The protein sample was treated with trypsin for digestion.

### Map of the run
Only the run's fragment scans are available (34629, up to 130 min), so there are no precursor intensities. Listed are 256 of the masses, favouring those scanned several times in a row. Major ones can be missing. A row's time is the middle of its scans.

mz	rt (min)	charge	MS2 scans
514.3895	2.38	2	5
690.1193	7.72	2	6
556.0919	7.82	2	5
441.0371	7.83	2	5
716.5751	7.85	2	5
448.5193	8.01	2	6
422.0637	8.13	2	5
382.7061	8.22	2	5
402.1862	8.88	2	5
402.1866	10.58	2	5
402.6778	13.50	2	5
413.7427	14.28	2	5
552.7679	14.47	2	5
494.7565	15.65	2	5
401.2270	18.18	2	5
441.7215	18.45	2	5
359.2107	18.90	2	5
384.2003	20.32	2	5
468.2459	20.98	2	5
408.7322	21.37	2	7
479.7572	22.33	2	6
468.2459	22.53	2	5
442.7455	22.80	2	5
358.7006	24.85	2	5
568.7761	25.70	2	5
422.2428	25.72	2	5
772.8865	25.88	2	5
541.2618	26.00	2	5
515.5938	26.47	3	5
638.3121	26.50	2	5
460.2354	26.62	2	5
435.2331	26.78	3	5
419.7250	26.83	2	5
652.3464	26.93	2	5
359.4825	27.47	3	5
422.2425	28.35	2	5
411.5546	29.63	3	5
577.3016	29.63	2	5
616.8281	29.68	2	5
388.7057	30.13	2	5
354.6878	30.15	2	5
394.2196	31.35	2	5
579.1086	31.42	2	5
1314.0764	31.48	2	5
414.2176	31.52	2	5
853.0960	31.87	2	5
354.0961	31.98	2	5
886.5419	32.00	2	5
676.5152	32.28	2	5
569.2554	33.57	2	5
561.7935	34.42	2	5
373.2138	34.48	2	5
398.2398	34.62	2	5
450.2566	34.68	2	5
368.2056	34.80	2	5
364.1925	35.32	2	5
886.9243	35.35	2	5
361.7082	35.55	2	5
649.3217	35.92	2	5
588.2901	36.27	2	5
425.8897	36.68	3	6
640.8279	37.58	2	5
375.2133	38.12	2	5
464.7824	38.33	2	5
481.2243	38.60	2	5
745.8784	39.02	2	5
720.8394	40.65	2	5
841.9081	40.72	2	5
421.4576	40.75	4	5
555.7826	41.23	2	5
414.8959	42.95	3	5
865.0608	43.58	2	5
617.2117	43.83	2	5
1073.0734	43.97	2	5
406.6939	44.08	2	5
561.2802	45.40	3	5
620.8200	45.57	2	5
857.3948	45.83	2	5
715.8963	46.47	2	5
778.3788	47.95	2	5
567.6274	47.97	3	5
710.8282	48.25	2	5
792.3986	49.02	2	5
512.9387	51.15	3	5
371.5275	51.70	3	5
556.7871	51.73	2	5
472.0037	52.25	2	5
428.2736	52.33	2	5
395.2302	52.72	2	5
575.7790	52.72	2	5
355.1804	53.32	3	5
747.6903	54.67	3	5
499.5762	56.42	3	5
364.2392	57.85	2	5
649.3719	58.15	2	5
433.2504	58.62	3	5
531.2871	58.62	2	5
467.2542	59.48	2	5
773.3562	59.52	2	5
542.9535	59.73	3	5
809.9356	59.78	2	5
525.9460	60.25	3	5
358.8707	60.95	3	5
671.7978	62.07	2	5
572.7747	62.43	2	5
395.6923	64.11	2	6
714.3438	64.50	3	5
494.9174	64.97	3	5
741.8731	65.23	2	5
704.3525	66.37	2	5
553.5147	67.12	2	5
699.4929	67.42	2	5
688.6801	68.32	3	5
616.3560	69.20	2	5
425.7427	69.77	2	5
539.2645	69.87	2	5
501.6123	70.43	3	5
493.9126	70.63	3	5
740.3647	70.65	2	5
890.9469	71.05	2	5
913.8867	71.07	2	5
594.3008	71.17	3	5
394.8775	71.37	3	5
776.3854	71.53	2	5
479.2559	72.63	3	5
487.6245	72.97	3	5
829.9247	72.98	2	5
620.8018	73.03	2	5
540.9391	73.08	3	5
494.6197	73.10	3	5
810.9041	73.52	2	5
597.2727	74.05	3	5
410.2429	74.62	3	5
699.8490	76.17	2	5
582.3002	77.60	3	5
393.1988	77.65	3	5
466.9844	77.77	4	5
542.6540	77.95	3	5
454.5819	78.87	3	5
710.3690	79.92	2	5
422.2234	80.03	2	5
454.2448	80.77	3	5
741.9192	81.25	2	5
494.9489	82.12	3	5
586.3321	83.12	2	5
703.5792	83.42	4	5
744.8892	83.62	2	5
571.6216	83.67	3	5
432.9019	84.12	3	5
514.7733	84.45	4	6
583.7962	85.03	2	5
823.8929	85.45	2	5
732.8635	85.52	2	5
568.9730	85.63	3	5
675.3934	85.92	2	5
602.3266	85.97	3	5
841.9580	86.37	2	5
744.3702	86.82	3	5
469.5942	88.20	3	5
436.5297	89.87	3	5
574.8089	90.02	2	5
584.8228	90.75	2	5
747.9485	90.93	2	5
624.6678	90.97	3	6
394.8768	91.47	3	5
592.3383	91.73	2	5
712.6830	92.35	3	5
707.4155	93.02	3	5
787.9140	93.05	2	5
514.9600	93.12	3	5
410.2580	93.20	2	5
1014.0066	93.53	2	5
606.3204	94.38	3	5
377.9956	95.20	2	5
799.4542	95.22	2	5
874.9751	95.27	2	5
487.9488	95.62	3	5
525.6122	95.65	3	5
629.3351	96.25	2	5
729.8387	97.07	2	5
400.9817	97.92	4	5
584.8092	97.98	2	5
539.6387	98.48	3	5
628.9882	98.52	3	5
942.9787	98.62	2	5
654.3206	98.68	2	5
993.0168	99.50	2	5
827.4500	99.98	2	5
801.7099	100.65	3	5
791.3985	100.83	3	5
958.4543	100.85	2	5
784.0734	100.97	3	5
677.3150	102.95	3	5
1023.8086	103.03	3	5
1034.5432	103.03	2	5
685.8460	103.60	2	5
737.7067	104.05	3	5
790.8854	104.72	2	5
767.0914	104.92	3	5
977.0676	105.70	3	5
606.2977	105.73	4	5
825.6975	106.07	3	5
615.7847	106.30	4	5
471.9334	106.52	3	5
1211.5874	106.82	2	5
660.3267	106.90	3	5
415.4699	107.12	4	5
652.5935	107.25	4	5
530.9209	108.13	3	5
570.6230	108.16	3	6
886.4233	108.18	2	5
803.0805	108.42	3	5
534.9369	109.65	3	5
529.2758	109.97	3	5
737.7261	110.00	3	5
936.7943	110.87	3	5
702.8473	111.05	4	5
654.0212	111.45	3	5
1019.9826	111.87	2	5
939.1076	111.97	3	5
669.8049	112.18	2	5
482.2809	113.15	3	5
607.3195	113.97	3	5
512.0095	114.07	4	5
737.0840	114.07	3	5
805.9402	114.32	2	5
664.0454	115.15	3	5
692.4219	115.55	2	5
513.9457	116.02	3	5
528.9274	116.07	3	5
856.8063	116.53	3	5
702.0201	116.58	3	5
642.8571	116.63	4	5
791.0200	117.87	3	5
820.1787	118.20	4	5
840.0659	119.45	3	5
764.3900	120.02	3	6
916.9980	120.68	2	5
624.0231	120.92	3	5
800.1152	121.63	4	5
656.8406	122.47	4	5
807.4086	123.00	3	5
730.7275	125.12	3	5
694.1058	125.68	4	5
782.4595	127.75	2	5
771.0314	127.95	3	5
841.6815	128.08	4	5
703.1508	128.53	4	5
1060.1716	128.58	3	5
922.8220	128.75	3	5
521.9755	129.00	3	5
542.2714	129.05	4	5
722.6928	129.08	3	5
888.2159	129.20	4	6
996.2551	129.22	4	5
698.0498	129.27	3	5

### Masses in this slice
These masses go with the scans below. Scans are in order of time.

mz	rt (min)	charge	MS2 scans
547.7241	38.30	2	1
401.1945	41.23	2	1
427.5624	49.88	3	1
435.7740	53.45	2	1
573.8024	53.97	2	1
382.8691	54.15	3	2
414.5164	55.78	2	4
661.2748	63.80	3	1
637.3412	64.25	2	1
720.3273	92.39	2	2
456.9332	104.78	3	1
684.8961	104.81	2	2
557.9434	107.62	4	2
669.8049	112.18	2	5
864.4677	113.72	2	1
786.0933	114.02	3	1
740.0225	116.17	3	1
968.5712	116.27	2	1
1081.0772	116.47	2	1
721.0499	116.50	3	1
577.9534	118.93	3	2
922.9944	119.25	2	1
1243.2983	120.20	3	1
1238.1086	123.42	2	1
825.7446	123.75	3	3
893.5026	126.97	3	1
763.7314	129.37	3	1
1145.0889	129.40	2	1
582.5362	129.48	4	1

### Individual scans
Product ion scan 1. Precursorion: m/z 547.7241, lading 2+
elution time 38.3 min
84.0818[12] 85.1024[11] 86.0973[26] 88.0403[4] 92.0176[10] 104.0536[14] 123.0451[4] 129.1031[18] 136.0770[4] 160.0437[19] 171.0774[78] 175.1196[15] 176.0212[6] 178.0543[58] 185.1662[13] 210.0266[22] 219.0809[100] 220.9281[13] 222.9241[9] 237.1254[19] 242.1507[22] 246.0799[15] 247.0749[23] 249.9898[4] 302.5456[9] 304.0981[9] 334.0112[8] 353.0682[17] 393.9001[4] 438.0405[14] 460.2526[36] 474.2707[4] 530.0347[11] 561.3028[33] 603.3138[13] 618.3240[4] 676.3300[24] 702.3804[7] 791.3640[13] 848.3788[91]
ID: DMGDDTPTSR 99%
Identified fragments:
88.0403 → a1+
104.0536 → immonium M
175.1196 → y1+
219.0809 → a2+
247.0749 → b2+
304.0981 → b3+
460.2526 → y4+
561.3028 → y5+
676.3300 → y6+
791.3640 → y7+
848.3788 → y8+

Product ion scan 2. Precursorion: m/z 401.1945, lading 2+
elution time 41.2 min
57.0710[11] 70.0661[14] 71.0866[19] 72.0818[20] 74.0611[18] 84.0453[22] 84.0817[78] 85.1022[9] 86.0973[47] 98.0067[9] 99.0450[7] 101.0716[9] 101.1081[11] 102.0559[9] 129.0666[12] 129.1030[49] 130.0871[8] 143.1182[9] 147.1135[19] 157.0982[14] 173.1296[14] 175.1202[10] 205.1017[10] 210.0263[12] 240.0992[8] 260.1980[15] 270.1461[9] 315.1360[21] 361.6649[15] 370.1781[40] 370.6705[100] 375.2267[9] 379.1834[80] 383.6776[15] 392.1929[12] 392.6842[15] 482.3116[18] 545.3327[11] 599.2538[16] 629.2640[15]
ID: no reliable match

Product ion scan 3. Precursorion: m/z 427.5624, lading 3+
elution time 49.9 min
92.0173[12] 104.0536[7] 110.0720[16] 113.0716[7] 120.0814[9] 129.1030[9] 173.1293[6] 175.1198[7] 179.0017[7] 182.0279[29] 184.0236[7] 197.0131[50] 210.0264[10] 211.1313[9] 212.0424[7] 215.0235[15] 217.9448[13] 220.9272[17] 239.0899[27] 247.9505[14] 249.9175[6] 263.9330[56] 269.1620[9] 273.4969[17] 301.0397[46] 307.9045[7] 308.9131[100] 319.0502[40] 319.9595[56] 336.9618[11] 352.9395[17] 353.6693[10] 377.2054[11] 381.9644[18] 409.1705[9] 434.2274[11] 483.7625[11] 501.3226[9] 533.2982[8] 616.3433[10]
ID: GGTVVNHDGIGVR 90%
Identified fragments:
110.0720 → immonium H
175.1198 → y1+
377.2054 → y7++
434.2274 → y8++
483.7625 → y9++
533.2982 → y10++
616.3433 → y6+

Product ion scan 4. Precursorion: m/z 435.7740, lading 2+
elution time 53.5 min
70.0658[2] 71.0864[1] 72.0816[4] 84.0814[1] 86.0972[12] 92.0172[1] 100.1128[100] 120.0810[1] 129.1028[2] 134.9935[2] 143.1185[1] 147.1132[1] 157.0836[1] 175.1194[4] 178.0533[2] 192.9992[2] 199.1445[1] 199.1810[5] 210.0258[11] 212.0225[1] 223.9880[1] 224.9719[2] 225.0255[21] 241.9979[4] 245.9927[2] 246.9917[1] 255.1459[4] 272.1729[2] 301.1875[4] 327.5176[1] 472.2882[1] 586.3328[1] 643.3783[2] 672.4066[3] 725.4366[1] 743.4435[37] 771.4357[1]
ID: unidentified

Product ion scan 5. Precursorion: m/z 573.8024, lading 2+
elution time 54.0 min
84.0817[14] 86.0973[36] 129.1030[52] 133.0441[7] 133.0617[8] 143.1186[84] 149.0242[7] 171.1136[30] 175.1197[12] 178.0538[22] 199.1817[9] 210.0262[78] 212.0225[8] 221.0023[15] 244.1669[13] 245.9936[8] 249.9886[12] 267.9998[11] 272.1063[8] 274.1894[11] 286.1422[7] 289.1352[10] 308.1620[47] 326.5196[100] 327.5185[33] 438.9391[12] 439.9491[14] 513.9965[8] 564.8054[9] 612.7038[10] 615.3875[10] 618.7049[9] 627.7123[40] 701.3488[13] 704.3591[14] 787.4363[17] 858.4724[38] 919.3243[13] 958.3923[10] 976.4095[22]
ID: C[Carbamidomethyl]KAGDVIEVR 98%
Identified fragments:
84.0817 → immonium K-NH3
86.0973 → immonium L/I
133.0441 → a1+
175.1197 → y1+
272.1063 → b2-NH3+
274.1894 → y2+
289.1352 → b2+
615.3875 → y5+
787.4363 → y7+
858.4724 → y8+

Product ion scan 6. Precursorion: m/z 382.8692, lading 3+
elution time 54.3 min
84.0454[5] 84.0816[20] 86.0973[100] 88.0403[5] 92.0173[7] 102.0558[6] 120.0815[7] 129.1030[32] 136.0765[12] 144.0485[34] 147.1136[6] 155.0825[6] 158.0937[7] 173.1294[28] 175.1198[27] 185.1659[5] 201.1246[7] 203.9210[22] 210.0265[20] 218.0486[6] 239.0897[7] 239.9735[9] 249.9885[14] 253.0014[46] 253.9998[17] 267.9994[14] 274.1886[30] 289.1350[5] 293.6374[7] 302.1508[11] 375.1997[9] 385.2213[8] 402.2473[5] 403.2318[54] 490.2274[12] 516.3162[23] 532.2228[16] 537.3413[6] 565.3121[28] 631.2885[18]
The same neutral mass as scan 5, in a different charge state and at about the same time. The peaks in common include scan 5's b2+, y1+ and y2+.
ID: C[Carbamidomethyl]KAGDVIEVR 99%
Identified fragments:
84.0454 → immonium E-H2O
84.0816 → immonium K-NH3
86.0973 → immonium L/I
88.0403 → immonium D
102.0558 → immonium E
158.0937 → y1-NH3+
175.1198 → y1+
274.1886 → y2+
289.1350 → b2+
385.2213 → y3-H2O+
403.2318 → y3+
516.3162 → y4+
532.2228 → b5+
631.2885 → b6+

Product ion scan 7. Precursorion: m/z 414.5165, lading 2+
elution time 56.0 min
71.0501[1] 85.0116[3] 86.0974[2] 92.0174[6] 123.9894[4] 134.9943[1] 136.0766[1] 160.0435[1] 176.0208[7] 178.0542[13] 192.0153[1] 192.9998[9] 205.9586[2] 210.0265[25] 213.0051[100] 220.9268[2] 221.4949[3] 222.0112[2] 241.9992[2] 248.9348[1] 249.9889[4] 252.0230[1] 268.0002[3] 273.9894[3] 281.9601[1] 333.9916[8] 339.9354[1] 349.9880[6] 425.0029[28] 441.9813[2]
ID: not identified

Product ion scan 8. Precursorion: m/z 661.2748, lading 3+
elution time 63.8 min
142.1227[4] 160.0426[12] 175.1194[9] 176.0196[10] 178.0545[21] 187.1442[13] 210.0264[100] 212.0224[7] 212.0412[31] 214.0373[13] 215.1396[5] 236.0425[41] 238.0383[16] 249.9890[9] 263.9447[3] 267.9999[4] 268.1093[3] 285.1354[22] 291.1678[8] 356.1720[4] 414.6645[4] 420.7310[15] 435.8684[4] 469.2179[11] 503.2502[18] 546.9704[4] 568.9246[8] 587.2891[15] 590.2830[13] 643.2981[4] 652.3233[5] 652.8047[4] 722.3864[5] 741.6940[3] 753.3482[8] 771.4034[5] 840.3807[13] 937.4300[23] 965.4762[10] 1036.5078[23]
ID: none found

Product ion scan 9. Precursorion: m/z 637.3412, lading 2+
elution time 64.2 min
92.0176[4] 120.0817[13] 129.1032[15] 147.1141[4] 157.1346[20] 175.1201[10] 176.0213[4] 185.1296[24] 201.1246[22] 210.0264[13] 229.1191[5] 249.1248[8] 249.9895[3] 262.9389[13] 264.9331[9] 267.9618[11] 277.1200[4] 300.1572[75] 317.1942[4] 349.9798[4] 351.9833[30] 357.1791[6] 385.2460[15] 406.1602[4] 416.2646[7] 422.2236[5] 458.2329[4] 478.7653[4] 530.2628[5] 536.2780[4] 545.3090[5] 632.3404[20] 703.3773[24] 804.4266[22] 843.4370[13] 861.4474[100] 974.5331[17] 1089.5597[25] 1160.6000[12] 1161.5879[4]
ID: IADIGTASEVAAR 99%
Identified fragments:
157.1346 → a2+
175.1201 → y1+
185.1296 → b2+
201.1246 → internal DI-CO
229.1191 → internal DI
300.1572 → b3+
317.1942 → y3+
357.1791 → internal ADIG
416.2646 → y4+
422.2236 → y9-H2O++
478.7653 → y10-H2O++
536.2780 → y11-H2O++
545.3090 → y5+
632.3404 → y6+
703.3773 → y7+
804.4266 → y8+
843.4370 → y9-H2O+
861.4474 → y9+
974.5331 → y10+
1089.5597 → y11+
1160.6000 → y12+

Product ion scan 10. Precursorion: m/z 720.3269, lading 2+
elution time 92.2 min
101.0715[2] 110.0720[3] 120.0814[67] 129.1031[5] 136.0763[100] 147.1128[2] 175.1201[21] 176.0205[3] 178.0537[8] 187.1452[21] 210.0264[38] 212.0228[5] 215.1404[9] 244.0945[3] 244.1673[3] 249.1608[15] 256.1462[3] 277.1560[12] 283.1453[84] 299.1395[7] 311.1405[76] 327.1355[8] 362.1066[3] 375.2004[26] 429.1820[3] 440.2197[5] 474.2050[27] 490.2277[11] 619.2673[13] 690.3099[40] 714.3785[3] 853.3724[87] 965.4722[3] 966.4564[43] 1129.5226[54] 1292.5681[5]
ID: FYYLYAEDAER 99%
Identified fragments:
120.0814 → immonium F
136.0763 → immonium Y
175.1201 → y1+
249.1608 → internal YL-CO
277.1560 → internal YL
283.1453 → a2+
299.1395 → internal YY-CO
311.1405 → b2+
327.1355 → internal YY
375.2004 → y3+
440.2197 → internal YYL
474.2050 → b3+
490.2277 → y4+
619.2673 → y5+
690.3099 → y6+
853.3724 → y7+
966.4564 → y8+
1129.5226 → y9+

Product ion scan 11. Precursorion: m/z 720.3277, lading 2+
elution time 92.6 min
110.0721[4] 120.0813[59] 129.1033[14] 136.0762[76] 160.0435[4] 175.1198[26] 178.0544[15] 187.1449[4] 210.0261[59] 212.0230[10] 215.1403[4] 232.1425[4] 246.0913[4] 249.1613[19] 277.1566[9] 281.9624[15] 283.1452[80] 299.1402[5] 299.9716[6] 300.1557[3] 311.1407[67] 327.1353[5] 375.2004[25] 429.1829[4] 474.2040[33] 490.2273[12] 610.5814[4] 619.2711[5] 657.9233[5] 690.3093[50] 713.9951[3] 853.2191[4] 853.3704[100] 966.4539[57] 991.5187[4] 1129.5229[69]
Same precursor as scan 10 and at about the same time. The peaks in common include that scan's y1+, y3+, y4+, y5+, y6+, y7+, y8+ and y9+.
ID: FYYLYAEDAER 99%
Identified fragments:
120.0813 → immonium F
136.0762 → immonium Y
175.1198 → y1+
249.1613 → internal YL-CO
277.1566 → internal YL
283.1452 → a2+
299.1402 → internal YY-CO
311.1407 → b2+
327.1353 → internal YY
375.2004 → y3+
474.2040 → b3+
490.2273 → y4+
619.2711 → y5+
690.3093 → y6+
853.3704 → y7+
966.4539 → y8+
1129.5229 → y9+

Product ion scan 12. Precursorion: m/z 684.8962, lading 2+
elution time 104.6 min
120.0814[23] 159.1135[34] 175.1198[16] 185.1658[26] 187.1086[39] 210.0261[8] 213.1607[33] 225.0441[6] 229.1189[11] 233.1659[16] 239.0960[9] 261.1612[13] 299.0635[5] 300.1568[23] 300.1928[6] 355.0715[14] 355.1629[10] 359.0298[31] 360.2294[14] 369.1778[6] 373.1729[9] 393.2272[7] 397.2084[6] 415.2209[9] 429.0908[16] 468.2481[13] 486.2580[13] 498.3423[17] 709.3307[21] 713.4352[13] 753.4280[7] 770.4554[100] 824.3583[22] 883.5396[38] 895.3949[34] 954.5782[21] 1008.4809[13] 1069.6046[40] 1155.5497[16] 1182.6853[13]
ID: SVIDAIGNTPLIR 99%
Identified fragments:
159.1135 → a2+
175.1198 → y1+
185.1658 → internal VI-CO
187.1086 → b2+
213.1607 → internal VI
229.1189 → internal ID
300.1568 → internal IDA
300.1928 → b3+
397.2084 → b4-H2O+
415.2209 → b4+
468.2481 → b5-H2O+
486.2580 → b5+
498.3423 → y4+
713.4352 → y6+
753.4280 → y7-NH3+
770.4554 → y7+
883.5396 → y8+
954.5782 → y9+
1069.6046 → y10+
1182.6853 → y11+

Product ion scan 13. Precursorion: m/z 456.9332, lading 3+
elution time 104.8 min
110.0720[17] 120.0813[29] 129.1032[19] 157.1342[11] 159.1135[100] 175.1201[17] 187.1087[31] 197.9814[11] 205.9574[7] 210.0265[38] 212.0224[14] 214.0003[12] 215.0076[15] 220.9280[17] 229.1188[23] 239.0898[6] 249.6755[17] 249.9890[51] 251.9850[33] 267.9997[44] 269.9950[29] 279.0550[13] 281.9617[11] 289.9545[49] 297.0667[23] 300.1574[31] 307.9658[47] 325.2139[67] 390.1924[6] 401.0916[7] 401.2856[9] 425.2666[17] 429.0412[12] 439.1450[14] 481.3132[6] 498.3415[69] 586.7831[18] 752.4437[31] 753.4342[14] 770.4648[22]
The same neutral mass as scan 12, in a different charge state and at about the same time. Recurring here: scan 12's b2+, y1+, y4+ and y7+.
ID: SVIDAIGNTPLIR 90%
Identified fragments:
159.1135 → a2+
175.1201 → y1+
187.1087 → b2+
249.6755 → y4++
300.1574 → internal IDA
401.2856 → y3+
481.3132 → y4-NH3+
498.3415 → y4+
752.4437 → y7-H2O+
753.4342 → y7-NH3+
770.4648 → y7+

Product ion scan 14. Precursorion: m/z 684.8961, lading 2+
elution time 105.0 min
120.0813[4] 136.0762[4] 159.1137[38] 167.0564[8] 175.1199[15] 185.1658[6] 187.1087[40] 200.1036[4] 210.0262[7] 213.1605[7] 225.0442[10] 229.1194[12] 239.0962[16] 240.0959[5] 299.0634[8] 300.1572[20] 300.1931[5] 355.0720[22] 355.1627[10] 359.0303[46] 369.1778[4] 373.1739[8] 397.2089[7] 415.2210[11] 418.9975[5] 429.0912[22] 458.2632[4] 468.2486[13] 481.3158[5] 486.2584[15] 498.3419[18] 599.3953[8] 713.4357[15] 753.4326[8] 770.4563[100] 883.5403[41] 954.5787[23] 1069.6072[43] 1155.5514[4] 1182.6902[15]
Same neutral mass as scan 13, at another charge and at about the same time. Shared peaks include scan 13's b2+, y1+, y4+ and y7+.
ID: SVIDAIGNTPLIR 99%
Identified fragments:
159.1137 → a2+
175.1199 → y1+
185.1658 → internal VI-CO
187.1087 → b2+
213.1605 → internal VI
229.1194 → internal ID
300.1572 → internal IDA
300.1931 → b3+
397.2089 → b4-H2O+
415.2210 → b4+
458.2632 → a5+
468.2486 → b5-H2O+
481.3158 → y4-NH3+
486.2584 → b5+
498.3419 → y4+
599.3953 → y5+
713.4357 → y6+
753.4326 → y7-NH3+
770.4563 → y7+
883.5403 → y8+
954.5787 → y9+
1069.6072 → y10+
1182.6902 → y11+

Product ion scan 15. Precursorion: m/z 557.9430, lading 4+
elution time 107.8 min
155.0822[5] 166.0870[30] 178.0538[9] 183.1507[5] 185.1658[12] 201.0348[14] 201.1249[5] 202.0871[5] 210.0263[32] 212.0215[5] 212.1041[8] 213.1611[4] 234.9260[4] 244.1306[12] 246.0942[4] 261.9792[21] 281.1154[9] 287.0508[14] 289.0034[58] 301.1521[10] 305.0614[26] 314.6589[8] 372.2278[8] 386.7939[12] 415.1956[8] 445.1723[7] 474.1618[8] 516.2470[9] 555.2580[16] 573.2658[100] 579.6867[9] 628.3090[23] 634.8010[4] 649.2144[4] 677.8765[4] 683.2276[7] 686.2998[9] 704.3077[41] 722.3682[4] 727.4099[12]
ID: unidentified

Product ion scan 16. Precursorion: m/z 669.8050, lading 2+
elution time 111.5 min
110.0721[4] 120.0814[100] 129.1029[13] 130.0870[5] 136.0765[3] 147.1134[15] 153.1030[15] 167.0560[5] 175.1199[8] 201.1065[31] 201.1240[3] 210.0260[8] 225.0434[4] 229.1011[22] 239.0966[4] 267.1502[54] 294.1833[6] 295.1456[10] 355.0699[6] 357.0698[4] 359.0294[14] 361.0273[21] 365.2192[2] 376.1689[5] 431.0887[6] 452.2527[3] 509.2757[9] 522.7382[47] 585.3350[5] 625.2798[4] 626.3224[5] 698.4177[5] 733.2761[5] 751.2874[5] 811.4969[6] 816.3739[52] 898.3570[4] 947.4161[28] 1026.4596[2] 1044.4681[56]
ID: FFPMFC[Carbamidomethyl]GSAFK 99%
Identified fragments:
120.0814 → immonium F
129.1029 → y1-H2O+
130.0870 → y1-NH3+
147.1134 → y1+
201.1065 → internal PM-CO
229.1011 → internal PM
267.1502 → a2+
294.1833 → y2+
295.1456 → b2+
365.2192 → y3+
376.1689 → internal FPM
452.2527 → y4+
509.2757 → y5+
522.7382 → y9++
816.3739 → y7+
947.4161 → y8+
1026.4596 → y9-H2O+
1044.4681 → y9+

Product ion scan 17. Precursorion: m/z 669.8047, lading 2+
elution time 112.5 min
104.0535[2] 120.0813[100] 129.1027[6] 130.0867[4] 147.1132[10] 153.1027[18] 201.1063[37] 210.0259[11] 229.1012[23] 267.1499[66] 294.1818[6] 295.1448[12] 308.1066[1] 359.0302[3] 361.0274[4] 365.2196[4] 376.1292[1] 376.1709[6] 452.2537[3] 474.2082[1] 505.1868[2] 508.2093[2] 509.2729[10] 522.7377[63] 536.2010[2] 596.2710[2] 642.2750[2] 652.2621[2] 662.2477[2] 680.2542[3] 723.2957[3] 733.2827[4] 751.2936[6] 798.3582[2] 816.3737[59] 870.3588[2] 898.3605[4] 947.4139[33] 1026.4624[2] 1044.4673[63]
Same precursor as scan 16. Recurring here: scan 16's y2+, y3+, y4+, y5+, y7+, y8+, y9+ and y9++.
ID: FFPMFC[Carbamidomethyl]GSAFK 99%
Identified fragments:
104.0535 → immonium M
120.0813 → immonium F
129.1027 → y1-H2O+
130.0867 → y1-NH3+
147.1132 → y1+
201.1063 → internal PM-CO
229.1012 → internal PM
267.1499 → a2+
294.1818 → y2+
295.1448 → b2+
308.1066 → internal FC[Carbamidomethyl]
365.2196 → y3+
376.1292 → internal C[Carbamidomethyl]GSA
376.1709 → internal FPM
452.2537 → y4+
474.2082 → y8++
509.2729 → y5+
522.7377 → y9++
536.2010 → internal PMFC[Carbamidomethyl]
596.2710 → y10++
680.2542 → internal PMFC[Carbamidomethyl]GS
798.3582 → y7-H2O+
816.3737 → y7+
947.4139 → y8+
1026.4624 → y9-H2O+
1044.4673 → y9+

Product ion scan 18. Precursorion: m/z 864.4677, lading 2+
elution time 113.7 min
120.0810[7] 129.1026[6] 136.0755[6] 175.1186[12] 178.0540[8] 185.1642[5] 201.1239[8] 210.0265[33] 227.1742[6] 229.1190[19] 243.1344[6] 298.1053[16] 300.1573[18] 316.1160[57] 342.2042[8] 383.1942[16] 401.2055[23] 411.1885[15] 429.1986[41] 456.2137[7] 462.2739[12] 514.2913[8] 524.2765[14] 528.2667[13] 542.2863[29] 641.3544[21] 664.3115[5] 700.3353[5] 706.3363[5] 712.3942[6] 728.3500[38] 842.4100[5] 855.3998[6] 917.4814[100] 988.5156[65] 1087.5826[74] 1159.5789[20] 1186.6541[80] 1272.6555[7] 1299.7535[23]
ID: EADLIVVAPATADLMAK 90%
Identified fragments:
129.1026 → y1-H2O+
201.1239 → y2-NH3+
227.1742 → internal LI
229.1190 → internal DL
298.1053 → b3-H2O+
300.1573 → internal ADL
316.1160 → b3+
342.2042 → internal DLI
401.2055 → a4+
411.1885 → b4-H2O+
429.1986 → b4+
456.2137 → internal PATAD
462.2739 → y4+
514.2913 → a5+
524.2765 → b5-H2O+
542.2863 → b5+
641.3544 → b6+
917.4814 → y9+
988.5156 → y10+
1087.5826 → y11+
1186.6541 → y12+
1299.7535 → y13+

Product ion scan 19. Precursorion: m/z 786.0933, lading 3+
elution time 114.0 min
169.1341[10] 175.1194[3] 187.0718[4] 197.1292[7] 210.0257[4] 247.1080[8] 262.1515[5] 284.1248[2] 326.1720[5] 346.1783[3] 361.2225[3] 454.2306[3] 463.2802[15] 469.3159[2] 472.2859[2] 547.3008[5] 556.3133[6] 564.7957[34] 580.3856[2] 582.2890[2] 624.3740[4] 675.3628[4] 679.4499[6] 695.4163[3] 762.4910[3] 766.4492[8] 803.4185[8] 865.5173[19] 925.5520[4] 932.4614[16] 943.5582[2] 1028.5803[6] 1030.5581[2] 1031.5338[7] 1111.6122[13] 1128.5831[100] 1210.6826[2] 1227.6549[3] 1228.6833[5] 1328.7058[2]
ID: ADPIKVAAVYTVPVEQQWVSR 99%
Identified fragments:
169.1341 → internal VP-CO
175.1194 → y1+
187.0718 → b2+
197.1292 → internal VP
262.1515 → y2+
284.1248 → b3+
326.1720 → internal DPI
361.2225 → y3+
454.2306 → internal PVEQ
547.3008 → y4+
556.3133 → b11-H2O++
564.7957 → y9++
580.3856 → internal PIKVAA
582.2890 → internal PVEQQ
624.3740 → b6+
675.3628 → y5+
695.4163 → b7+
766.4492 → b8+
803.4185 → y6+
865.5173 → b9+
932.4614 → y7+
1028.5803 → b10+
1031.5338 → y8+
1111.6122 → b11-H2O+
1128.5831 → y9+
1210.6826 → b12-H2O+
1227.6549 → y10+
1328.7058 → y11+

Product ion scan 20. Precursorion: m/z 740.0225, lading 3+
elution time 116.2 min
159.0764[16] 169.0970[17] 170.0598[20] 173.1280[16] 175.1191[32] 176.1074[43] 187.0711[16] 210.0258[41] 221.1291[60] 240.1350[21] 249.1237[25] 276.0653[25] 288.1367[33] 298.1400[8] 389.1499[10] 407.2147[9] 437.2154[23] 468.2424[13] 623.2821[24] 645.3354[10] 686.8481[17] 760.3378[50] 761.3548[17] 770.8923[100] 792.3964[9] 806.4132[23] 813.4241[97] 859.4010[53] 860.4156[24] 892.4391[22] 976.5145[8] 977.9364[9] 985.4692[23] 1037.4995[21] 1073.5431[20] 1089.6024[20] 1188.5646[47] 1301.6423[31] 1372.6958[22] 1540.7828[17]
ID: FTGEGDAPAALDTIVHADFDR 99%
Identified fragments:
159.0764 → internal TG
169.0970 → internal AP
175.1191 → y1+
187.0711 → internal GE
221.1291 → a2+
240.1350 → internal APA
249.1237 → b2+
288.1367 → b3-H2O+
437.2154 → y3+
623.2821 → y5+
686.8481 → y12++
760.3378 → y6+
770.8923 → y14++
806.4132 → y15++
859.4010 → y7+
892.4391 → y17++
985.4692 → y19++
1073.5431 → y9+
1188.5646 → y10+
1301.6423 → y11+
1372.6958 → y12+
1540.7828 → y14+

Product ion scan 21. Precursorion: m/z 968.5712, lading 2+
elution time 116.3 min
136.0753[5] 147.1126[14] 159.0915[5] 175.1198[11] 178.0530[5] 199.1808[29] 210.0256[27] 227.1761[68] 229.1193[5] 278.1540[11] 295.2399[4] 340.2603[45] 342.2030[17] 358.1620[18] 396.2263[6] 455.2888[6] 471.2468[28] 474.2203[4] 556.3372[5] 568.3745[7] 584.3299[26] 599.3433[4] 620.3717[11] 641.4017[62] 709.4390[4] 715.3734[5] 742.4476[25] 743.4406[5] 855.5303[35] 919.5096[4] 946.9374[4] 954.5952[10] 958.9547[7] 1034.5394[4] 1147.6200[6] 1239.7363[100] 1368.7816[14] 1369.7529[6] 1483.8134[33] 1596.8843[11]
ID: LLILDEPTSVLTPQAVVK 99%
Identified fragments:
147.1126 → y1+
199.1808 → a2+
227.1761 → b2+
229.1193 → internal LD
340.2603 → b3+
342.2030 → internal ILD
358.1620 → internal LDE
396.2263 → internal PQAV
455.2888 → internal LILD
471.2468 → internal ILDE
568.3745 → b5+
599.3433 → internal PTSVLT
620.3717 → y12++
641.4017 → y6+
742.4476 → y7+
855.5303 → y8+
954.5952 → y9+
1239.7363 → y12+
1368.7816 → y13+
1483.8134 → y14+
1596.8843 → y15+

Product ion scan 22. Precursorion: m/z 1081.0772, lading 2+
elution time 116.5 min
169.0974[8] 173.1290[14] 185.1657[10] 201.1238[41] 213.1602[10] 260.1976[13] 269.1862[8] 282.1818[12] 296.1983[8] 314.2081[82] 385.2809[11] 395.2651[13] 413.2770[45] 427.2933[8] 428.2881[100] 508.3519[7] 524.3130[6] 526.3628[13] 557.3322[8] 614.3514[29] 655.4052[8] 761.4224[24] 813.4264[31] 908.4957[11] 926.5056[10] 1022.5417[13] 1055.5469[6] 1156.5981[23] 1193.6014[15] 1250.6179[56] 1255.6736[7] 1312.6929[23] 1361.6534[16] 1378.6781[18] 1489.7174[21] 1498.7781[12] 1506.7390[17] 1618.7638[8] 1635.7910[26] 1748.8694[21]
ID: SLLVLEQQGGNNFFGEPALK 90%
Identified fragments:
169.0974 → internal PA
173.1290 → a2+
185.1657 → internal LV-CO
201.1238 → b2+
213.1602 → internal LV
260.1976 → y2+
282.1818 → internal PAL
296.1983 → b3-H2O+
314.2081 → b3+
385.2809 → a4+
395.2651 → b4-H2O+
413.2770 → b4+
428.2881 → y4+
508.3519 → b5-H2O+
526.3628 → b5+
557.3322 → y5+
614.3514 → y6+
655.4052 → b6+
761.4224 → y7+
908.4957 → y8+
1022.5417 → y9+
1193.6014 → y11+
1250.6179 → y12+
1361.6534 → y13-NH3+
1378.6781 → y13+
1489.7174 → y14-NH3+
1506.7390 → y14+
1618.7638 → y15-NH3+
1635.7910 → y15+
1748.8694 → y16+

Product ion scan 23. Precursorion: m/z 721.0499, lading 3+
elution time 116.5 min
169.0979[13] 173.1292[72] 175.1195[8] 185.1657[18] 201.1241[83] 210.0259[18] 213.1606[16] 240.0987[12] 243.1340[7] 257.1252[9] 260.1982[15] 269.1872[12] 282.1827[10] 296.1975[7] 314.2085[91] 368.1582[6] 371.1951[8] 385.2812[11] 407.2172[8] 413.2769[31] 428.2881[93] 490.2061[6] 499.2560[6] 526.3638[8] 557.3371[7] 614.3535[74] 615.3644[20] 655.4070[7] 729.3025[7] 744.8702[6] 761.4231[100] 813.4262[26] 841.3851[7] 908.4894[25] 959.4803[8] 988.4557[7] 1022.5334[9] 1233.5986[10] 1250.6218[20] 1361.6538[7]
Same neutral mass as scan 22, at another charge and at about the same time. Recurring here: that scan's y2+, y4+, y5+, y6+, y7+, y8+, y9+ and y12+.
ID: SLLVLEQQGGNNFFGEPALK 99%
Identified fragments:
169.0979 → internal PA
173.1292 → a2+
185.1657 → internal LV-CO
201.1241 → b2+
213.1606 → internal LV
243.1340 → internal LE
257.1252 → internal QQ
260.1982 → y2+
282.1827 → internal PAL
296.1975 → b3-H2O+
314.2085 → b3+
371.1951 → internal LEQ
385.2812 → a4+
413.2769 → b4+
428.2881 → y4+
499.2560 → internal LEQQ
526.3638 → b5+
557.3371 → y5+
614.3535 → y6+
655.4070 → b6+
744.8702 → y14-H2O++
761.4231 → y7+
908.4894 → y8+
1022.5334 → y9+
1233.5986 → y12-NH3+
1250.6218 → y12+
1361.6538 → y13-NH3+

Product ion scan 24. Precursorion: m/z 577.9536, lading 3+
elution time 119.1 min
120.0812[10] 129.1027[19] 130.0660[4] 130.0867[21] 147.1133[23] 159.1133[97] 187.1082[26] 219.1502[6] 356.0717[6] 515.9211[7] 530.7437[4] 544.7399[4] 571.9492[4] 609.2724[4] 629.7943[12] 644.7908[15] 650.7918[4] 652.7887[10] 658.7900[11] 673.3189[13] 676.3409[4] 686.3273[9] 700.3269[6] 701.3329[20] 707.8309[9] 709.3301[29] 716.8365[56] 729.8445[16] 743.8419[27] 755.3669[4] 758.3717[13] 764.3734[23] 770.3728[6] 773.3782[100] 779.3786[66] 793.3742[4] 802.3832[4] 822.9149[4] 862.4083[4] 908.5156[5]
ID: KGNPKGIHDWSDLVK, carrying a calcium ion in place of two protons (+37.947 Da) at an undetermined site 40% / something unlisted 60%
Identified fragments:
129.1027 → y1-H2O+
130.0867 → y1-NH3+
147.1133 → y1+
571.9492 → precursor-H2O+++
629.7943 → b11++
743.8419 → b13++
793.3742 → b14++
802.3832 → y14++

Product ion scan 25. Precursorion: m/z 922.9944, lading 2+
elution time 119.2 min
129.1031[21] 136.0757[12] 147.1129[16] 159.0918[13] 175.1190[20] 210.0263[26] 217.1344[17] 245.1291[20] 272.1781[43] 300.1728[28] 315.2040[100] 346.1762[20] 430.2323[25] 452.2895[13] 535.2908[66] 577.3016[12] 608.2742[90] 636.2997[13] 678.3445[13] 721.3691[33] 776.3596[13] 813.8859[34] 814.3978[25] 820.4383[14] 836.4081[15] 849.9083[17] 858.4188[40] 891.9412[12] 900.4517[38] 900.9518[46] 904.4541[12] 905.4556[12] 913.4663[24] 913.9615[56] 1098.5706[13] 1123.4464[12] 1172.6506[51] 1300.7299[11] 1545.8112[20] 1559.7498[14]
ID: WLASSGAPAAIVWPFSGK 90%
Identified fragments:
129.1031 → y1-H2O+
147.1129 → y1+
159.0918 → immonium W
272.1781 → a2+
300.1728 → b2+
452.2895 → internal PAAIV
535.2908 → y5+
721.3691 → y6+
820.4383 → y7+
1172.6506 → y11+
1545.8112 → y16+

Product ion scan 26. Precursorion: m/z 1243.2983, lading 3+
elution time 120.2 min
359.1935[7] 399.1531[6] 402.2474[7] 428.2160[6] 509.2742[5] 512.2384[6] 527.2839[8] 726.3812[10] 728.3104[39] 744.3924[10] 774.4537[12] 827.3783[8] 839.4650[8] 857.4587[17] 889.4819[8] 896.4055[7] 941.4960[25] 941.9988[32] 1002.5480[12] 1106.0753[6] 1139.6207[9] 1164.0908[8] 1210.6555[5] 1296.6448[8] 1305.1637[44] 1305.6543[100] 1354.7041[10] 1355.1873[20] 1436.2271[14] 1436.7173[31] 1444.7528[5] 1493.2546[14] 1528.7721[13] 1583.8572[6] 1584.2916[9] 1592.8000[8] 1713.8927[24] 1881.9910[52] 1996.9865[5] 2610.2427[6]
ID: GSITSVQAIYVPADDLTDPAPATSFAHLDATTVLNR 90%
Identified fragments:
359.1935 → b4+
399.1531 → internal PADD
402.2474 → y3+
428.2160 → b5-H2O+
512.2384 → internal PADDL
527.2839 → b6-H2O+
726.3812 → b8-H2O+
744.3924 → b8+
774.4537 → y7+
839.4650 → b9-H2O+
857.4587 → b9+
889.4819 → y8+
941.4960 → y18++
941.9988 → y18++ iso1
1002.5480 → y9+
1106.0753 → y21++
1139.6207 → y10+
1210.6555 → y11+
1296.6448 → y25-NH3++
1305.1637 → y25++
1305.6543 → y25++ iso1
1354.7041 → y26++
1436.2271 → y27++
1436.7173 → y27++ iso1
1444.7528 → y13+
1528.7721 → y14-NH3+
1713.8927 → y16+
1881.9910 → y18+
1996.9865 → y19+

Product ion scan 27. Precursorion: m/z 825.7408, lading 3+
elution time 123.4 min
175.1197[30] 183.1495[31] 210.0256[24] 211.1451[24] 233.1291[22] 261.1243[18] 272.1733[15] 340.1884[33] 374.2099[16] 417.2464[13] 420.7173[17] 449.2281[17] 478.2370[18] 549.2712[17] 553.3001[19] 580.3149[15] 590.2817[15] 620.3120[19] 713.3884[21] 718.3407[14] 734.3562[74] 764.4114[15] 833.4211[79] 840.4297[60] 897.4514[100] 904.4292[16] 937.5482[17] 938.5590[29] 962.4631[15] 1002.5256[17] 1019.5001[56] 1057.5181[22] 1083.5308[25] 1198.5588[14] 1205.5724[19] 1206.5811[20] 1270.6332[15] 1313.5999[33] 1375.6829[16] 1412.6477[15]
ID: GGVPIEPYLTDQWWVNAAEMAK 90%
Identified fragments:
340.1884 → internal PIE
374.2099 → internal PYL
478.2370 → y4+
549.2712 → y5+
553.3001 → b6+
590.2817 → internal PYLTD
620.3120 → y6+
713.3884 → internal PIEPYL
718.3407 → internal PYLTDQ
734.3562 → y7+
833.4211 → y8+
904.4292 → y15-H2O++
1019.5001 → y9+
1205.5724 → y10+
1206.5811 → y10+ iso1
1270.6332 → b12+

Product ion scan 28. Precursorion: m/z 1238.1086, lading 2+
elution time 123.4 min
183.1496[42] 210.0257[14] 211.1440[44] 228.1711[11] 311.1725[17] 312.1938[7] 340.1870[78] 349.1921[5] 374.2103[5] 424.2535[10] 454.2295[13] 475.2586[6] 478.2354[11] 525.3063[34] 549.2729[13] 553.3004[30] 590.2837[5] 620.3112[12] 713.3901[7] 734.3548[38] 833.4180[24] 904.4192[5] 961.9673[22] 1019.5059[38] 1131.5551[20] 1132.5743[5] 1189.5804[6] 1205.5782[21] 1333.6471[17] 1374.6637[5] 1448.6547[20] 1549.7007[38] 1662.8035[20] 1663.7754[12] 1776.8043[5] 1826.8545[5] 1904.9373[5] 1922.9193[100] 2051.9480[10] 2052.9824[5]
The same neutral mass as scan 27, in a different charge state and at about the same time. Recurring here: scan 27's b6+, y4+, y5+, y6+, y7+, y8+, y9+ and y10+.
ID: GGVPIEPYLTDQWWVNAAEMAK 99%
Identified fragments:
183.1496 → internal PI-CO
211.1440 → internal PI
311.1725 → b4+
340.1870 → internal PIE
349.1921 → y3+
374.2103 → internal PYL
424.2535 → b5+
475.2586 → internal PYLT
478.2354 → y4+
525.3063 → a6+
549.2729 → y5+
553.3004 → b6+
590.2837 → internal PYLTD
620.3112 → y6+
713.3901 → internal PIEPYL
734.3548 → y7+
833.4180 → y8+
961.9673 → y16++
1019.5059 → y9+
1131.5551 → y19++
1205.5782 → y10+
1333.6471 → y11+
1448.6547 → y12+
1662.8035 → y14+
1922.9193 → y16+
2051.9480 → y17+

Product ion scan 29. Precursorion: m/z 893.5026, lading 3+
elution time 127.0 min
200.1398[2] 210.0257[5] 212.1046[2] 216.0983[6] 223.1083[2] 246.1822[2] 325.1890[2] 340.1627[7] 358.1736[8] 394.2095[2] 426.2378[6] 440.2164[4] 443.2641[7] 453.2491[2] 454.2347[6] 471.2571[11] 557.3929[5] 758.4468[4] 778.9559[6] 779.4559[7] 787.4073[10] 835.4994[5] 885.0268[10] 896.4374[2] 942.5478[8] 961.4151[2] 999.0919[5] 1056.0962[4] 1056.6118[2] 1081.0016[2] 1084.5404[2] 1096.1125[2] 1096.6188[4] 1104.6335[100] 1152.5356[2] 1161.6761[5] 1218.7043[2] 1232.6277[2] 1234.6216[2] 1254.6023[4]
ID: AATNIPNIDVLPIQGINVYDILRR 90%
Identified fragments:
212.1046 → internal PN
216.0983 → internal TN
325.1890 → internal NIP
340.1627 → b4-H2O+
358.1736 → b4+
426.2378 → internal TNIP
440.2164 → internal PNID
443.2641 → a5+
453.2491 → b5-H2O+
454.2347 → b5-NH3+
471.2571 → b5+
557.3929 → y4+
778.9559 → y13++
779.4559 → y13++ iso1
835.4994 → y14++
885.0268 → y15++
942.5478 → y16++
999.0919 → y17++
1056.0962 → y18++
1096.1125 → y19-NH3++
1096.6188 → y19-NH3++ iso1
1104.6335 → y19++
1161.6761 → y9+
1218.7043 → y10+

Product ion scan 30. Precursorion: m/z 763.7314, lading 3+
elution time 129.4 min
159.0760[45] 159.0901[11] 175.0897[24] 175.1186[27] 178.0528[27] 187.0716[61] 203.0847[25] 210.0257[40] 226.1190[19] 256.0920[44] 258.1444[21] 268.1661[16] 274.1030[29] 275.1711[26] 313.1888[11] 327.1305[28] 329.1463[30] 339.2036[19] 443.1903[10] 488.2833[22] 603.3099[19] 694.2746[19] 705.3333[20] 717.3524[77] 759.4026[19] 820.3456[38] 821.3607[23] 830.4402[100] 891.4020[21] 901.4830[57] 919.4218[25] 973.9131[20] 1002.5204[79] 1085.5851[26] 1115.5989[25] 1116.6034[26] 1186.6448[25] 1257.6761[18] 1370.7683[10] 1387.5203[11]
ID: GESAFDAAAVLAALTALNDNVQK 99%
Identified fragments:
159.0760 → a2+
187.0716 → b2+
256.0920 → b3-H2O+
258.1444 → y2-NH3+
274.1030 → b3+
275.1711 → y2+
313.1888 → internal AAAV
327.1305 → b4-H2O+
329.1463 → internal DNV
443.1903 → internal NDNV
488.2833 → y4+
603.3099 → y5+
717.3524 → y6+
820.3456 → b9+
830.4402 → y7+
901.4830 → y8+
919.4218 → b10+
1002.5204 → y9+
1115.5989 → y10+
1116.6034 → y10+ iso1
1186.6448 → y11+
1257.6761 → y12+
1370.7683 → y13+

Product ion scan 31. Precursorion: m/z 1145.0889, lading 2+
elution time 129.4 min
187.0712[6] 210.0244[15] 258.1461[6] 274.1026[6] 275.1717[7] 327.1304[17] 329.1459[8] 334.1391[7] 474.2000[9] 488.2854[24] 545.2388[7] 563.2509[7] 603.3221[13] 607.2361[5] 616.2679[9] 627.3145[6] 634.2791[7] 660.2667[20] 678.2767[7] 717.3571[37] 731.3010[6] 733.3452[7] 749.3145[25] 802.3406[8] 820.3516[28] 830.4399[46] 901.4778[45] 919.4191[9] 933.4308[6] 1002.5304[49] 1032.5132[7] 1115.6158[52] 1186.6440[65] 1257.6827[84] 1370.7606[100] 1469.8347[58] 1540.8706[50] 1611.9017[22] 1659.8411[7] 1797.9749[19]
Same neutral mass as scan 30, at another charge and at about the same time. Recurring here: that scan's y6+, y7+, y8+, y9+, y10+, y11+, y12+ and y13+.
ID: GESAFDAAAVLAALTALNDNVQK 99%
Identified fragments:
187.0712 → b2+
258.1461 → y2-NH3+
274.1026 → b3+
275.1717 → y2+
327.1304 → b4-H2O+
329.1459 → internal DNV
334.1391 → internal AFD
474.2000 → b5-H2O+
488.2854 → y4+
607.2361 → b6+
660.2667 → b7-H2O+
678.2767 → b7+
717.3571 → y6+
731.3010 → b8-H2O+
749.3145 → b8+
802.3406 → b9-H2O+
820.3516 → b9+
830.4399 → y7+
901.4778 → y8+
919.4191 → b10+
1002.5304 → y9+
1032.5132 → b11+
1115.6158 → y10+
1186.6440 → y11+
1257.6827 → y12+
1370.7606 → y13+
1469.8347 → y14+
1540.8706 → y15+
1611.9017 → y16+
1797.9749 → y18+

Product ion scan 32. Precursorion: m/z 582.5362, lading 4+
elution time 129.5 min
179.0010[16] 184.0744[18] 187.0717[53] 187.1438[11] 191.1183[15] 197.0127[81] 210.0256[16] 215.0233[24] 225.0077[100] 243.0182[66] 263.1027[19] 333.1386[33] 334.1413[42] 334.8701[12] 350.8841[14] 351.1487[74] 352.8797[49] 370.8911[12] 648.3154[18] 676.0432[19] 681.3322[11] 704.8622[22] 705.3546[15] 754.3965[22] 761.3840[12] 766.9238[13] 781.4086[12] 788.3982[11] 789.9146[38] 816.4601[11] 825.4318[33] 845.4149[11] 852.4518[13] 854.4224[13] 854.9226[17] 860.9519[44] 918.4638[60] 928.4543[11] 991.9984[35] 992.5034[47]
ID: GESAFDAAAVLAALTALNDNVQK plus a calcium ion in place of two protons (+37.947 Da), site not determined 40% / something unlisted 60%
Identified fragments:
187.0717 → b2+
334.1413 → internal AFD
648.3154 → y12++
704.8622 → y13++
754.3965 → y14++
789.9146 → y15++
825.4318 → y16++
860.9519 → y17++
918.4638 → y18++
991.9984 → y19++
992.5034 → y19++ iso1

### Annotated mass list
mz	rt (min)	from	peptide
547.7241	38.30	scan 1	DMGDDTPTSR
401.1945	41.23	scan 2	unknown
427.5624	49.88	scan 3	GGTVVNHDGIGVR
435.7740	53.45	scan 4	unknown
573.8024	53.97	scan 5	C[Carbamidomethyl]KAGDVIEVR
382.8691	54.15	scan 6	C[Carbamidomethyl]KAGDVIEVR
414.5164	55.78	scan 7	unknown
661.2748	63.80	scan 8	unknown
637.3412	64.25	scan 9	IADIGTASEVAAR
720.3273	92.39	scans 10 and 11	FYYLYAEDAER
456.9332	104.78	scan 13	SVIDAIGNTPLIR
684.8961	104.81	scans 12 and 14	SVIDAIGNTPLIR
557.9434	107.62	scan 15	unknown
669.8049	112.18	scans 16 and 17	FFPMFC[Carbamidomethyl]GSAFK
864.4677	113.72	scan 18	EADLIVVAPATADLMAK
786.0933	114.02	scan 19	ADPIKVAAVYTVPVEQQWVSR
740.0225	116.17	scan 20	FTGEGDAPAALDTIVHADFDR
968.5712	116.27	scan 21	LLILDEPTSVLTPQAVVK
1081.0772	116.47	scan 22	SLLVLEQQGGNNFFGEPALK
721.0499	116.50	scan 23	SLLVLEQQGGNNFFGEPALK
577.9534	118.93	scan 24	KGNPKGIHDWSDLVK with a calcium ion in place of two protons (+37.947 Da); the site is not settled (only a guess)
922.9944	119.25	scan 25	WLASSGAPAAIVWPFSGK
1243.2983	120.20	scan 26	GSITSVQAIYVPADDLTDPAPATSFAHLDATTVLNR
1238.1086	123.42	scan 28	GGVPIEPYLTDQWWVNAAEMAK
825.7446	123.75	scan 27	GGVPIEPYLTDQWWVNAAEMAK
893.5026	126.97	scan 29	AATNIPNIDVLPIQGINVYDILRR
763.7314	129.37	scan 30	GESAFDAAAVLAALTALNDNVQK
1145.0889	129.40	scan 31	GESAFDAAAVLAALTALNDNVQK
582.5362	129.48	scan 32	GESAFDAAAVLAALTALNDNVQK + a calcium ion in place of two protons (+37.947 Da) (site open) (only a guess)